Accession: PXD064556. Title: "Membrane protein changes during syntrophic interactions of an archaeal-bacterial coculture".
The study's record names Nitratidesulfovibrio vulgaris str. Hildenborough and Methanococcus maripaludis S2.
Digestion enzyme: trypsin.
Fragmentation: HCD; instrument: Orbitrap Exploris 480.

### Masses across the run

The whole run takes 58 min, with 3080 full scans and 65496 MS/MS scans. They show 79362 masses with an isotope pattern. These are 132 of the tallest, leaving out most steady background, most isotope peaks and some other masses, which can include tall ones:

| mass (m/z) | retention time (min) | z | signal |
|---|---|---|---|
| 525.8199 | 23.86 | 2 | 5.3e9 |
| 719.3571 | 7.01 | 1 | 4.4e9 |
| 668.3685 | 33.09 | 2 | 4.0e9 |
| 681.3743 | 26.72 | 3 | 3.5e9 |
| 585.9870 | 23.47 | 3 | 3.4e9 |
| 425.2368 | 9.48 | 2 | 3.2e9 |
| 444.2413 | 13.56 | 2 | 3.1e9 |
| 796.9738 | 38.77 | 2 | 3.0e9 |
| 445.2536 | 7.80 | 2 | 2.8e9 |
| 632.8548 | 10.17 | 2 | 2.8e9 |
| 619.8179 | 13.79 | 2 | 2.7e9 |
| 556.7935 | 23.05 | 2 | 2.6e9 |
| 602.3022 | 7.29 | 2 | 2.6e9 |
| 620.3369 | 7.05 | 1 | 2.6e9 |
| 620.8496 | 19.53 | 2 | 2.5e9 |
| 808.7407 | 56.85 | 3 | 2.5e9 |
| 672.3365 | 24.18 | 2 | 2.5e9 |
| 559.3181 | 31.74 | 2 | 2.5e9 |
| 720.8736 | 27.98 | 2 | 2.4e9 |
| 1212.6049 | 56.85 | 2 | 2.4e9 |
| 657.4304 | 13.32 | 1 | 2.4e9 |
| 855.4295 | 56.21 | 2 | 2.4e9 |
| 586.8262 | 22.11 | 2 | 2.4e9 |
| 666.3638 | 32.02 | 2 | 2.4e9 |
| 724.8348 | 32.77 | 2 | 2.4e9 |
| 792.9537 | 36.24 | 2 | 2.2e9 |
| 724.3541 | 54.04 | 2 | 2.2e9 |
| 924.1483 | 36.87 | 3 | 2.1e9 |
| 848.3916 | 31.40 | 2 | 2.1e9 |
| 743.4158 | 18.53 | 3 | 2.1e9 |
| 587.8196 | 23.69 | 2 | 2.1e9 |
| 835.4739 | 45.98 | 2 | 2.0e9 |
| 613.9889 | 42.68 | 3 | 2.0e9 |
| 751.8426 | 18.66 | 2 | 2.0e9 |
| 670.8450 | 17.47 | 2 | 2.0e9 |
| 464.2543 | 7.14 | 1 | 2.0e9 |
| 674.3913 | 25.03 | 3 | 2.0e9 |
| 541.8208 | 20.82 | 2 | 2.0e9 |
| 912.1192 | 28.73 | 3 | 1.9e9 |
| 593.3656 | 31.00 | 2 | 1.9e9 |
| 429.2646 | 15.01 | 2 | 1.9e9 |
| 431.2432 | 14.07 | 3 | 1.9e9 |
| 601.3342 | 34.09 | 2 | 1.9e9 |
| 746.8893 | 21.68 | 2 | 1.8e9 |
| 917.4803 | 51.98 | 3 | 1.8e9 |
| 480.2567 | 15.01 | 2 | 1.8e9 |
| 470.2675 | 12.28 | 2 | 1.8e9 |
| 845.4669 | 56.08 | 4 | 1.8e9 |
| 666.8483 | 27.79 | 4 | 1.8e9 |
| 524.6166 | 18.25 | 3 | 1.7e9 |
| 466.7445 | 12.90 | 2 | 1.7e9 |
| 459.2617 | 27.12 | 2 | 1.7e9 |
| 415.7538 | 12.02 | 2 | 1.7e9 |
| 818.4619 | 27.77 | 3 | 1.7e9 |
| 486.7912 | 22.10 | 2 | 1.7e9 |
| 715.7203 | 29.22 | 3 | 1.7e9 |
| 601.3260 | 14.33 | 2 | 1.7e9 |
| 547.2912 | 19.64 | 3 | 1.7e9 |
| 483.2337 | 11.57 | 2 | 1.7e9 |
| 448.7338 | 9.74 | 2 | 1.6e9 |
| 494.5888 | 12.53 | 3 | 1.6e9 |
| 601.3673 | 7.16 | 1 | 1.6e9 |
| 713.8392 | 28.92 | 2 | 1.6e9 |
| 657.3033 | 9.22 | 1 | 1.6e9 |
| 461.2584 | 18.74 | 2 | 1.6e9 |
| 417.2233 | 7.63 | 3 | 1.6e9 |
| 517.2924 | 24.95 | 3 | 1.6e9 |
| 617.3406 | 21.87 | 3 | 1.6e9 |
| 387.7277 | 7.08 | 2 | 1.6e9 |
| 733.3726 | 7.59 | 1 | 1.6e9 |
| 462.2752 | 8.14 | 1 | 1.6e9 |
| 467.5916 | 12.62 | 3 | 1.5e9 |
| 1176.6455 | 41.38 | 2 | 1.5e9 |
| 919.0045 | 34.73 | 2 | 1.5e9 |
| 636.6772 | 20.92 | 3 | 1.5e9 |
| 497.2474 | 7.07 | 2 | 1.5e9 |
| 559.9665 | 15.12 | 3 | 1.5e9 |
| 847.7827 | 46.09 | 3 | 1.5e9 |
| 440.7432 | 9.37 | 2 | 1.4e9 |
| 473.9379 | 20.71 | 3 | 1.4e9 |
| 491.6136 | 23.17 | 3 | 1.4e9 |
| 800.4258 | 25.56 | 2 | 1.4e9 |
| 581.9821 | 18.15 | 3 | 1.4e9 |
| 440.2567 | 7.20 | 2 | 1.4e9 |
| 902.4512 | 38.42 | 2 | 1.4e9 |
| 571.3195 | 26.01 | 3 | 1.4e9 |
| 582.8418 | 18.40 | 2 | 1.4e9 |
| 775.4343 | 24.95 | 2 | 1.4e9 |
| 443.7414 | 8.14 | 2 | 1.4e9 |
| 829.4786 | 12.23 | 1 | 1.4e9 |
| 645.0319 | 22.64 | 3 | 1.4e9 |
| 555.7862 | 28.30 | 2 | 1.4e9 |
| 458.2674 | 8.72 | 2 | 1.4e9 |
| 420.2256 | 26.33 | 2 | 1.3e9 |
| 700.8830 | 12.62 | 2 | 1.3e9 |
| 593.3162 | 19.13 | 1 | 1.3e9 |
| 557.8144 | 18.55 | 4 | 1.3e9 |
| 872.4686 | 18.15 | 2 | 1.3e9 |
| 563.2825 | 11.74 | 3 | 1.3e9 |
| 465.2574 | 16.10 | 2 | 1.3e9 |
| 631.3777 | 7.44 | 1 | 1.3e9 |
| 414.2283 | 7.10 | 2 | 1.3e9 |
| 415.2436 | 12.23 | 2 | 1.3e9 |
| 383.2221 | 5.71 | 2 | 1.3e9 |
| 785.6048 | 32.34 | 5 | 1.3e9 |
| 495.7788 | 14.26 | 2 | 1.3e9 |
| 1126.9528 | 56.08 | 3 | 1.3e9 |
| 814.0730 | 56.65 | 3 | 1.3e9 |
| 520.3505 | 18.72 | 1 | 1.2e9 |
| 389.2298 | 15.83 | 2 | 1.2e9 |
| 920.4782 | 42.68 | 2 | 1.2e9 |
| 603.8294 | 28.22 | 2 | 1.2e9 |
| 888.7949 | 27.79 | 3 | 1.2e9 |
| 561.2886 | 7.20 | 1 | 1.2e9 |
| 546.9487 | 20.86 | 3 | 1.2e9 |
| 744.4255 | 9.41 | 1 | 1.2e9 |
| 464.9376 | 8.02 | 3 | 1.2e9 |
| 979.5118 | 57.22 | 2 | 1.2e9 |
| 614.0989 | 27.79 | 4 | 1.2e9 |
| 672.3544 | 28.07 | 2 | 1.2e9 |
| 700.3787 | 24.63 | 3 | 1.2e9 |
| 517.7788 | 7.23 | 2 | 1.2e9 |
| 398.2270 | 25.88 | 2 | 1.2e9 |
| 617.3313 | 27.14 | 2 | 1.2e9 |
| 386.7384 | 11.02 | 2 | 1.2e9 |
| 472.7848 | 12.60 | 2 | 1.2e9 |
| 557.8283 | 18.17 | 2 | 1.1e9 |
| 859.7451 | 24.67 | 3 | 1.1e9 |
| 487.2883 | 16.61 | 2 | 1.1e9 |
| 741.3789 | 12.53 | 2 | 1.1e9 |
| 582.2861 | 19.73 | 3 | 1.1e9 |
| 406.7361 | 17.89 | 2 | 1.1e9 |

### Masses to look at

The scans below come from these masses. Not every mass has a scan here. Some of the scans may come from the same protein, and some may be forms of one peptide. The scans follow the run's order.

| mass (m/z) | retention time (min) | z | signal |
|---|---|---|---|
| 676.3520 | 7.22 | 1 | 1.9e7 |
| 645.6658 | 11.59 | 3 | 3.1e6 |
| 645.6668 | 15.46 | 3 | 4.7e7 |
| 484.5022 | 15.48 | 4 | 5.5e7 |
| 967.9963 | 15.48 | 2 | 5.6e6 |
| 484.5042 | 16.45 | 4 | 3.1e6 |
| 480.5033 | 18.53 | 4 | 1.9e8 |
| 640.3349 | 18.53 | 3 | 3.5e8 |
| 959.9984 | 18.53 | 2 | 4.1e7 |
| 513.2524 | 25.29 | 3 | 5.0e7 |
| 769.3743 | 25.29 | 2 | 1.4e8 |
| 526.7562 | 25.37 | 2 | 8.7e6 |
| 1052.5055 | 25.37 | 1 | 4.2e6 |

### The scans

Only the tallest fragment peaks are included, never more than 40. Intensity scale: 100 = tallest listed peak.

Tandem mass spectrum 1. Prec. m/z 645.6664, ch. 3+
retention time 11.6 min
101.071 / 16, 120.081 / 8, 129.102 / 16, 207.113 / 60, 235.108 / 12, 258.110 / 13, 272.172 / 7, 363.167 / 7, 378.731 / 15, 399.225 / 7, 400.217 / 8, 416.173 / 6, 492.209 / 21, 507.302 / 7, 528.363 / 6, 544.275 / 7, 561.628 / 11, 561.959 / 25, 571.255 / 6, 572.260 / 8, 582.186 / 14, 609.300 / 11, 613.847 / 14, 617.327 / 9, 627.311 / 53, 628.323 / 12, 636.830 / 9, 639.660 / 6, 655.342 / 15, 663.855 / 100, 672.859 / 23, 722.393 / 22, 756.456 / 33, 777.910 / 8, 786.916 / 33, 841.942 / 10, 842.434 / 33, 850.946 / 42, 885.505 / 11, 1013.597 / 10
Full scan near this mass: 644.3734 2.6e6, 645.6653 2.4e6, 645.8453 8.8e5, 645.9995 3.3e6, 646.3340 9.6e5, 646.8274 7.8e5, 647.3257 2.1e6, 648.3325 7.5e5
ID: SFQEVW[Oxidation]EKEPMKKPR
Estimated confidence: 99%
Source protein: Large ribosomal subunit protein uL5 (rpl5, Q6LXE0)
Peaks accounted for:
y10-H2O++	663.855
a2	207.113
y13++	850.946
y6	756.456
y13-NH3++	842.434
y12++	786.916
y10++	672.859
y11++	722.393
b4	492.209
immonium Q	101.071
y6++	378.731
internal QE	258.110
b2	235.108
y7	885.505
y13-H2O++	841.942
y8	1013.597
immonium F	120.081
y12-H2O++	777.910
y2	272.172
b3	363.167
y8++	507.302
y4	528.363
precursor-H2O+++	639.660

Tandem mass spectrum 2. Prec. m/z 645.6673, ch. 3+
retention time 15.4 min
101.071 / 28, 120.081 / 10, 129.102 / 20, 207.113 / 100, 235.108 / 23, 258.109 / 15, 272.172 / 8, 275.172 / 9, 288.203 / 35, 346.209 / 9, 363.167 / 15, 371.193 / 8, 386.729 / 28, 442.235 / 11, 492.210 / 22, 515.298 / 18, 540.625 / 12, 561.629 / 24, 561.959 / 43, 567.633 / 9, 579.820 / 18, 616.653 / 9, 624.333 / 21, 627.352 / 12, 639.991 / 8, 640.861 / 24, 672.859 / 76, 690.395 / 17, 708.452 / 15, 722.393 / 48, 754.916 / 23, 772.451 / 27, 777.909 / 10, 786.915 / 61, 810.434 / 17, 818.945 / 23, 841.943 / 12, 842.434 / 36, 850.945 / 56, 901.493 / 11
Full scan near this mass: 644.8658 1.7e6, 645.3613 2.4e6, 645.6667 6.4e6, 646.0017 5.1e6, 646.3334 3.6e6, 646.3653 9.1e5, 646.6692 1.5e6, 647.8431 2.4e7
The same precursor as scan 1, but 4 min later. A modification may sit on another residue here, which would move the fragments between the two sites. Recurring here: scan 1's b2, b3, b4, y2, y10++, y11++, y12++ and y13++.
ID: SFQEVWEKEPM[Oxidation]KKPR
Estimated confidence: 99%
Source protein: Large ribosomal subunit protein uL5 (rpl5, Q6LXE0)
Peaks accounted for:
a2	207.113
y10++	672.859
y12++	786.915
y13++	850.945
y11++	722.393
y13-NH3++	842.434
y6++	386.729
immonium Q	101.071
y6	772.451
y10-CH4SO++	640.861
y13-CH4SO++	818.945
b2	235.108
y12-CH4SO++	754.916
b4	492.210
precursor-CH4SO+++	624.333
y8++	515.298
y9++	579.820
y11-CH4SO++	690.395
internal QE	258.109
b3	363.167
y6-CH4SO	708.452
y13-H2O++	841.943
y7	901.493
immonium F	120.081
y12-H2O++	777.909
y14+++	616.653
y13+++	567.633
y2	272.172
precursor-NH3+++	639.991

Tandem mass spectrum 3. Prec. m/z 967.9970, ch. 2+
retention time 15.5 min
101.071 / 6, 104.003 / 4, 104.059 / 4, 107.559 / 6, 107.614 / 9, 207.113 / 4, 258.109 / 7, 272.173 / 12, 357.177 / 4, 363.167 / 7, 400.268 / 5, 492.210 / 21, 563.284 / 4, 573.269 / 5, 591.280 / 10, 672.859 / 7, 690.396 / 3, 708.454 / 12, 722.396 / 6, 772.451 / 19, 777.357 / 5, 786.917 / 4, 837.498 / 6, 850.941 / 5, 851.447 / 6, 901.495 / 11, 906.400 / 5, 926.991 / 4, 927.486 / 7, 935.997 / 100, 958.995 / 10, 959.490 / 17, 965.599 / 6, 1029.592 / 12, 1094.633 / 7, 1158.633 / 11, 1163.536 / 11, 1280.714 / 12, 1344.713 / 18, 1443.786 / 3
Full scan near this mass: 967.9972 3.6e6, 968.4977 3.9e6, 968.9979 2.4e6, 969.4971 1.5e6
The same neutral mass as scan 2, at another charge and at about the same time. Recurring here: that scan's b4, y2, y6, y7, y10++, y11++, y12++ and y13++.
ID: SFQEVWEKEPM[Oxidation]KKPR
Estimated confidence: 99%
Source protein: Large ribosomal subunit protein uL5 (rpl5, Q6LXE0)
Peaks accounted for:
precursor-CH4SO++	935.997
b4	492.210
y6	772.451
y10	1344.713
precursor-NH3++	959.490
y10-CH4SO	1280.714
y8	1029.592
y2	272.173
y6-CH4SO	708.454
y7	901.495
b9	1163.536
y9	1158.633
precursor-H2O++	958.995
b5	591.280
y10++	672.859
internal QE	258.109
b3	363.167
y9-CH4SO	1094.633
immonium Q	101.071
y7-CH4SO	837.498
y13++ 13C	851.447
y11++	722.396
b7	906.400
y3	400.268
y13++	850.941
b6	777.357
b5-H2O	573.269
a2	207.113
internal QEV	357.177
a5	563.284
y12++	786.917
y11	1443.786
y11-CH4SO++	690.396

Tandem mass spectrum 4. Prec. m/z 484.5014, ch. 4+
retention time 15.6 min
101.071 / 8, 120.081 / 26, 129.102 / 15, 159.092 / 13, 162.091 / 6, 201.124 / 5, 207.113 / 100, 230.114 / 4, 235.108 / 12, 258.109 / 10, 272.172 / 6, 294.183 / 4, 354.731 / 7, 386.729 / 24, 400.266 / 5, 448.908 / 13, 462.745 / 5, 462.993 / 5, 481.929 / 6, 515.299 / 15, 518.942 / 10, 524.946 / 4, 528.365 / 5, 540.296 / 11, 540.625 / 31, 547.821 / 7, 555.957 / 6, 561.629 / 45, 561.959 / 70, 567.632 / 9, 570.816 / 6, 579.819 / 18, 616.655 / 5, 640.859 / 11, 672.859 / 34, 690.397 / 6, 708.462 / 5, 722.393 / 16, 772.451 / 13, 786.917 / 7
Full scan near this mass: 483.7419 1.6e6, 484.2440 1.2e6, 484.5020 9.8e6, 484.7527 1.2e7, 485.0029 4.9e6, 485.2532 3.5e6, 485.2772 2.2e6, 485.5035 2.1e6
Same neutral mass as scan 1, at another charge, but 4 min later. A modification may sit on another residue here, which would move the fragments between the two sites. The peaks in common include scan 1's b2, y2, y4, y10++, y11++ and y12++.
ID: SFQEVWEKEPM[Oxidation]KKPR
Estimated confidence: 99%
Source protein: Large ribosomal subunit protein uL5 (rpl5, Q6LXE0)
Peaks accounted for:
a2	207.113
y10++	672.859
immonium F	120.081
y6++	386.729
y9++	579.819
y11++	722.393
y8++	515.299
y6	772.451
y10+++	448.908
immonium W	159.092
b2	235.108
y10-CH4SO++	640.859
internal QE	258.109
y13+++	567.632
immonium Q	101.071
y6-CH4SO++	354.731
y9-CH4SO++	547.821
y12++	786.917
y2	272.172
y11+++	481.929
y11-CH4SO++	690.397
y9-H2O++	570.816
y3	400.266
y4	528.365
y14++++	462.745
y14++++ 13C	462.993
y14+++	616.655
internal QE-CO	230.114
y12+++	524.946

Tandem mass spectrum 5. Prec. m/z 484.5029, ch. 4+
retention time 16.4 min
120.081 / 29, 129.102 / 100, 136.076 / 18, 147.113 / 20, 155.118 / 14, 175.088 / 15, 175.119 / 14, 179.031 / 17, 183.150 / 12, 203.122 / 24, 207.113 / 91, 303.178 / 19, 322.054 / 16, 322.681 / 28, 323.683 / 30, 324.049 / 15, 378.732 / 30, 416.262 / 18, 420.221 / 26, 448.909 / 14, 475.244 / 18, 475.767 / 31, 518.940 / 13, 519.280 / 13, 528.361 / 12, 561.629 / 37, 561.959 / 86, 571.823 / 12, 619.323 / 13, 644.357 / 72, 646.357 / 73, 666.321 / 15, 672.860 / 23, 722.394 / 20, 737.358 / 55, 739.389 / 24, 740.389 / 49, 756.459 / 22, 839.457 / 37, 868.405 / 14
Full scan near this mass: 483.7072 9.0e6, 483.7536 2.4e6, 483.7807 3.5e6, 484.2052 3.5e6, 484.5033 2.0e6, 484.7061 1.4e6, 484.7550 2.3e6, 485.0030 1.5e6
Same neutral mass as scan 1, at another charge, but 5 min later. Shared peaks include that scan's y4, y6, y6++, y10++ and y11++.
ID: SFQEVW[Oxidation]EKEPMKKPR
Estimated confidence: 75%
Not ruled out: SFQEVWEKEPM[Oxidation]KKPR (confidence 10%)
Localization is not certain.
Source protein: Large ribosomal subunit protein uL5 (rpl5, Q6LXE0)
Peaks accounted for (best match):
a2	207.113
y6++	378.732
immonium F	120.081
y10++	672.860
y6	756.459
y11++	722.394
y1	175.119
y10+++	448.909
y9++	571.823
y4	528.361

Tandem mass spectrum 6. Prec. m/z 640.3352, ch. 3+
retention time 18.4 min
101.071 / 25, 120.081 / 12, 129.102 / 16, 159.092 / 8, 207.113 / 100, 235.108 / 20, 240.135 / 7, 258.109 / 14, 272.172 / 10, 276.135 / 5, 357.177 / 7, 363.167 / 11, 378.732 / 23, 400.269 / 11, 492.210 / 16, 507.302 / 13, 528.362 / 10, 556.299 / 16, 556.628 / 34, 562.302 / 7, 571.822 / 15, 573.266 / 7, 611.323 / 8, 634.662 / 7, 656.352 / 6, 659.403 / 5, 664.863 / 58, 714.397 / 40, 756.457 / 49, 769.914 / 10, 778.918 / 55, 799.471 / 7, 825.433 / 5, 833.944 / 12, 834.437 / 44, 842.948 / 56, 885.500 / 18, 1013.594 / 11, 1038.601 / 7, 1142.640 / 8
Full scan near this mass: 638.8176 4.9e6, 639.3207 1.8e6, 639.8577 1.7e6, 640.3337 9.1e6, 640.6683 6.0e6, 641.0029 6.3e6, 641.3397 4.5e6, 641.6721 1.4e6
Compared with scan 4, this peptide measures about 15.99 Da lighter. The peaks in common include that scan's b2, y2, y3 and y4. Shifted by that mass, divided by the ion's charge: scan 4's y6 to 756.457, y6++ to 378.732, y8++ to 507.302, y9++ to 571.822, y10++ to 664.863.
ID: SFQEVWEKEPMKKPR
Estimated confidence: 99%
Source protein: Large ribosomal subunit protein uL5 (rpl5, Q6LXE0)
Peaks accounted for:
a2	207.113
y10++	664.863
y13++	842.948
y12++	778.918
y6	756.457
y13-NH3++	834.437
y11++	714.397
immonium Q	101.071
y6++	378.732
b2	235.108
y7	885.500
b4	492.210
y9++	571.822
internal QE	258.109
y8++	507.302
immonium F	120.081
y13-H2O++	833.944
y8	1013.594
y3	400.269
b3	363.167
y4	528.362
y2	272.172
y12-H2O++	769.914
immonium W	159.092
y9	1142.640
y14+++	611.323
b5-H2O	573.266
precursor-NH3+++	634.662
internal QEV	357.177
y13+++	562.302
y10-NH3++	656.352
y5	659.403
internal FQ	276.135

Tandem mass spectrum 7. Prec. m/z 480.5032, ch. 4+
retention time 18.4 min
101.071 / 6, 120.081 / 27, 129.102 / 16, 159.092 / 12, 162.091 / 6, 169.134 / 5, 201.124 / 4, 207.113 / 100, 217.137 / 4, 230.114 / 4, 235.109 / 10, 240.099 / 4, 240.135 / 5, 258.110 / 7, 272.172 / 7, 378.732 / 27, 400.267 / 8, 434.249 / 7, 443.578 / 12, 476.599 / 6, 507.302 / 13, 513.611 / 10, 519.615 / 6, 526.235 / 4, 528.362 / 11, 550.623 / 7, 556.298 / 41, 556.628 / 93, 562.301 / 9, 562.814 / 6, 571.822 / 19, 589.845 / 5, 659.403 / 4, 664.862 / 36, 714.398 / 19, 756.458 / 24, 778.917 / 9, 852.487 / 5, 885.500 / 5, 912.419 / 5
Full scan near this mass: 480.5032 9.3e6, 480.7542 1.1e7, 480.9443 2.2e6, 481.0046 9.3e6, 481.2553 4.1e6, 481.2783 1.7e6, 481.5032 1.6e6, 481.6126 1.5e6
Same neutral mass as scan 6, at another charge and at about the same time. The peaks in common include that scan's y6++, y7, y8++, y9++, y10++, y11++, y12++ and y13+++.
ID: SFQEVWEKEPMKKPR
Estimated confidence: 99%
Source protein: Large ribosomal subunit protein uL5 (rpl5, Q6LXE0)
Peaks accounted for:
a2	207.113
y10++	664.862
immonium F	120.081
y6++	378.732
y6	756.458
y9++	571.822
y11++	714.398
y8++	507.302
immonium W	159.092
y10+++	443.578
y4	528.362
b2	235.109
y13+++	562.301
y12++	778.917
y3	400.267
internal QE	258.110
y2	272.172
y7-H2O++	434.249
y11+++	476.599
y12+++	519.615
immonium Q	101.071
y9-H2O++	562.814
y7	885.500
internal QE-CO	230.114
y5	659.403
internal QE-H2O	240.099

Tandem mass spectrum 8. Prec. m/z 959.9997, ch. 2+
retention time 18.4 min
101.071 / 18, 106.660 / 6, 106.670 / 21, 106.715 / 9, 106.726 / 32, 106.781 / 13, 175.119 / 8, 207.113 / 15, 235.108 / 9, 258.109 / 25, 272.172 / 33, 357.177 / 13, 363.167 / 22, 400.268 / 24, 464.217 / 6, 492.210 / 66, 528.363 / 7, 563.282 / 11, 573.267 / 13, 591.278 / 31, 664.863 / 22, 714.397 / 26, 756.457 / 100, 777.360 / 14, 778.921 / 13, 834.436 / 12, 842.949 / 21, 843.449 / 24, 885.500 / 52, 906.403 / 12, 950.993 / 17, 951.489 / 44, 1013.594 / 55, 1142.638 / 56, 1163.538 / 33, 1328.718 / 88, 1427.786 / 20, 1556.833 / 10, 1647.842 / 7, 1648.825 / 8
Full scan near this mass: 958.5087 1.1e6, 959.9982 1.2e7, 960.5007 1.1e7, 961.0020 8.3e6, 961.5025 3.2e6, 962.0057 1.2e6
Same neutral mass as scan 6, at another charge and at about the same time. Shared peaks include scan 6's y6, y7, y8, y9, y10++, y11++, y12++ and y13++.
ID: SFQEVWEKEPMKKPR
Estimated confidence: 99%
Source protein: Large ribosomal subunit protein uL5 (rpl5, Q6LXE0)
Peaks accounted for:
y6	756.457
y10	1328.718
b4	492.210
y9	1142.638
y8	1013.594
y7	885.500
precursor-NH3++	951.489
y2	272.172
b9	1163.538
b5	591.278
y11++	714.397
internal QE	258.109
y3	400.268
y13++ 13C	843.449
y10++	664.863
b3	363.167
y13++	842.949
y11	1427.786
immonium Q	101.071
precursor-H2O++	950.993
a2	207.113
b6	777.360
y12++	778.921
b5-H2O	573.267
internal QEV	357.177
y13-NH3++	834.436
b7	906.403
a5	563.282
y12	1556.833
b2	235.108
y1	175.119
y4	528.363
a4	464.217

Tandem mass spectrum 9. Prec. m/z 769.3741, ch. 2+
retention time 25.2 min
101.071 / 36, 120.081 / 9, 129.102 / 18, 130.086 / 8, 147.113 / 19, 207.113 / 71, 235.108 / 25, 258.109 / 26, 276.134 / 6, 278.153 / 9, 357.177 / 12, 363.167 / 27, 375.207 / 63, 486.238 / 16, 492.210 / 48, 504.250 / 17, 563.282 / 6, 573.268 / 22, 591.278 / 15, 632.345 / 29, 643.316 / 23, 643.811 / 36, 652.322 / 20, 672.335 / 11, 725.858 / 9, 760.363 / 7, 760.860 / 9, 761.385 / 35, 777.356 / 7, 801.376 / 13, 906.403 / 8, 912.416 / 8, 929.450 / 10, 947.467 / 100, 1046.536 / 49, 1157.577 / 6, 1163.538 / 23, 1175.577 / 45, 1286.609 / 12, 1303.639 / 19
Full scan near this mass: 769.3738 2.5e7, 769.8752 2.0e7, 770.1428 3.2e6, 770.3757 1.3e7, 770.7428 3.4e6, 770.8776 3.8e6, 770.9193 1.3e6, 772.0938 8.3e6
Relative to scan 7, the neutral mass is about 381.25 Da lighter. Recurring here: that scan's b2. Moved by the same mass: scan 7's y4 to 147.113 (y1 here), y5 to 278.153 (y2 here), y6 to 375.207 (y3 here), y7 to 504.250 (y4 here).
ID: SFQEVWEKEPMK
Estimated confidence: 99%
Source protein: Large ribosomal subunit protein uL5 (rpl5, Q6LXE0)
Peaks accounted for:
y7	947.467
a2	207.113
y3	375.207
y8	1046.536
b4	492.210
y9	1175.577
immonium Q	101.071
y10-NH3++	643.811
y6	761.385
y5	632.345
b3	363.167
internal QE	258.109
b2	235.108
y10-H2O++	643.316
b9	1163.538
b5-H2O	573.268
y10++	652.322
y10	1303.639
y1	147.113
y1-H2O	129.102
y4	504.250
y4-H2O	486.238
b5	591.278
internal QEV	357.177
y10-NH3	1286.609
y7-H2O	929.450
y11++	725.858
immonium F	120.081
y2	278.153
precursor-NH3++	760.860
y1-NH3	130.086
b7	906.403
precursor-H2O++	760.363
b6	777.356
a5	563.282
y9-H2O	1157.577
internal FQ	276.134

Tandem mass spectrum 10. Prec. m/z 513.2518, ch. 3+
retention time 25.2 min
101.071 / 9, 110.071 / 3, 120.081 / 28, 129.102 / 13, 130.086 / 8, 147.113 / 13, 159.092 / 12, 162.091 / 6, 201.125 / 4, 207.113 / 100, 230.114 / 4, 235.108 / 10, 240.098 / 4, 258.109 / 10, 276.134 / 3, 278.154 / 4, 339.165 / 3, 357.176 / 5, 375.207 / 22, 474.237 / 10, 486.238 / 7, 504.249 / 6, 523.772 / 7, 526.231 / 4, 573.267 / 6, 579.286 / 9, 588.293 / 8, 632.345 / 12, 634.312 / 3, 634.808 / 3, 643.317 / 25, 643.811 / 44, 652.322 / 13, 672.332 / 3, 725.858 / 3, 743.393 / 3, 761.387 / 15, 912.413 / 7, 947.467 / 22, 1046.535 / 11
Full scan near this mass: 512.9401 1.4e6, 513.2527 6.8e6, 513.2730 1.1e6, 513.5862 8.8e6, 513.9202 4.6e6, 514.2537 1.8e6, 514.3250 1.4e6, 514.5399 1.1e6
The same neutral mass as scan 9, at another charge and at about the same time. The peaks in common include scan 9's y3, y4, y5, y6, y7, y8, y10++ and y11++.
ID: SFQEVWEKEPMK
Estimated confidence: 99%
Source protein: Large ribosomal subunit protein uL5 (rpl5, Q6LXE0)
Peaks accounted for:
a2	207.113
y10-NH3++	643.811
immonium F	120.081
y10-H2O++	643.317
y7	947.467
y3	375.207
y6	761.387
y1	147.113
y1-H2O	129.102
y10++	652.322
y5	632.345
immonium W	159.092
y8	1046.535
b2	235.108
y7++	474.237
internal QE	258.109
y9-H2O++	579.286
immonium Q	101.071
y1-NH3	130.086
y9++	588.293
y8++	523.772
y4-H2O	486.238
y4	504.249
b5-H2O	573.267
internal QEV	357.176
internal QE-CO	230.114
internal QE-H2O	240.098
y2	278.154
internal QEV-H2O	339.165
y11++	725.858
internal FQ	276.134

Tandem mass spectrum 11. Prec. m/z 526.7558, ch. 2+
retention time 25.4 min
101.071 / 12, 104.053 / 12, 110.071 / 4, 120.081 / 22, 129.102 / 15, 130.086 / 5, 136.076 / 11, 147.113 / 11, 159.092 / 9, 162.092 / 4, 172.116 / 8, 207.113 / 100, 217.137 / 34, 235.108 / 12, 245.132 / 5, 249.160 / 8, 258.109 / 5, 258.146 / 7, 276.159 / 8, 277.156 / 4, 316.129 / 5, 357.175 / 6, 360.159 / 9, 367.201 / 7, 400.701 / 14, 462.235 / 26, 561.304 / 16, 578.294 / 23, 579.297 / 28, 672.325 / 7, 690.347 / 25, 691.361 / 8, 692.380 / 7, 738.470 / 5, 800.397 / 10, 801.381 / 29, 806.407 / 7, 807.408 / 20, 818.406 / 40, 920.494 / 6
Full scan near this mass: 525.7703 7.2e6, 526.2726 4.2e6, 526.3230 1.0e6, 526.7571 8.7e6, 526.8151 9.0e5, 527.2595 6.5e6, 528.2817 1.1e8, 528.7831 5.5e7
Relative to scan 10, the neutral mass is about 485.24 Da lighter. Recurring here: that scan's b2 and y1. Moved by the same mass: scan 10's y6 to 276.159 (y2 here), y7 to 462.235 (y3 here), y8 to 561.304 (y4 here).
ID: SFQEVWEK
Estimated confidence: 99%
Source protein: Large ribosomal subunit protein uL5 (rpl5, Q6LXE0)
Peaks accounted for:
a2	207.113
y6	818.406
y6-NH3	801.381
y3	462.235
y5	690.347
immonium F	120.081
y4	561.304
y1-H2O	129.102
y6-H2O++	400.701
b2	235.108
immonium Q	101.071
y1	147.113
y6-H2O	800.397
immonium W	159.092
y2	276.159
y2-H2O	258.146
internal QEV	357.175
y1-NH3	130.086
internal QE	258.109
internal WE	316.129
Likely co-fragmented peptide: MIDIPNYGK/2 at m/z 525.77, with b2 245.132, b3 360.159, y3 367.201, y5 578.294, y7 806.407

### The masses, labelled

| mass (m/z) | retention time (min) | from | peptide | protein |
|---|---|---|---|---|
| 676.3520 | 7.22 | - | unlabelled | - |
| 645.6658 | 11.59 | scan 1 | SFQEVW[Oxidation]EKEPMKKPR | rpl5 |
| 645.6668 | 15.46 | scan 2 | SFQEVWEKEPM[Oxidation]KKPR | rpl5 |
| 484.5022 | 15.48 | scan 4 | SFQEVWEKEPM[Oxidation]KKPR | rpl5 |
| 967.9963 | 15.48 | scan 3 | SFQEVWEKEPM[Oxidation]KKPR | rpl5 |
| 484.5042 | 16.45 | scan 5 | SFQEVW[Oxidation]EKEPMKKPR (site uncertain) | rpl5 |
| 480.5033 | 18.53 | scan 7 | SFQEVWEKEPMKKPR | rpl5 |
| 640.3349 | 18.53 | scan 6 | SFQEVWEKEPMKKPR | rpl5 |
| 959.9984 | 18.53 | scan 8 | SFQEVWEKEPMKKPR | rpl5 |
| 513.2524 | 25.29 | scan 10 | SFQEVWEKEPMK | rpl5 |
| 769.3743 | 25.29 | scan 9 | SFQEVWEKEPMK | rpl5 |
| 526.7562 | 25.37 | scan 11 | SFQEVWEK | rpl5 |
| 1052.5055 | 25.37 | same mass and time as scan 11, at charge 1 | SFQEVWEK | rpl5 |

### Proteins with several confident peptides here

- Scans 1, 2, 3, 4, 5, 6, 7, 8, 9, 10 and 11: 3 peptides of Large ribosomal subunit protein uL5 (rpl5, Q6LXE0). These scans cover residues 2-16 of its 181 residues.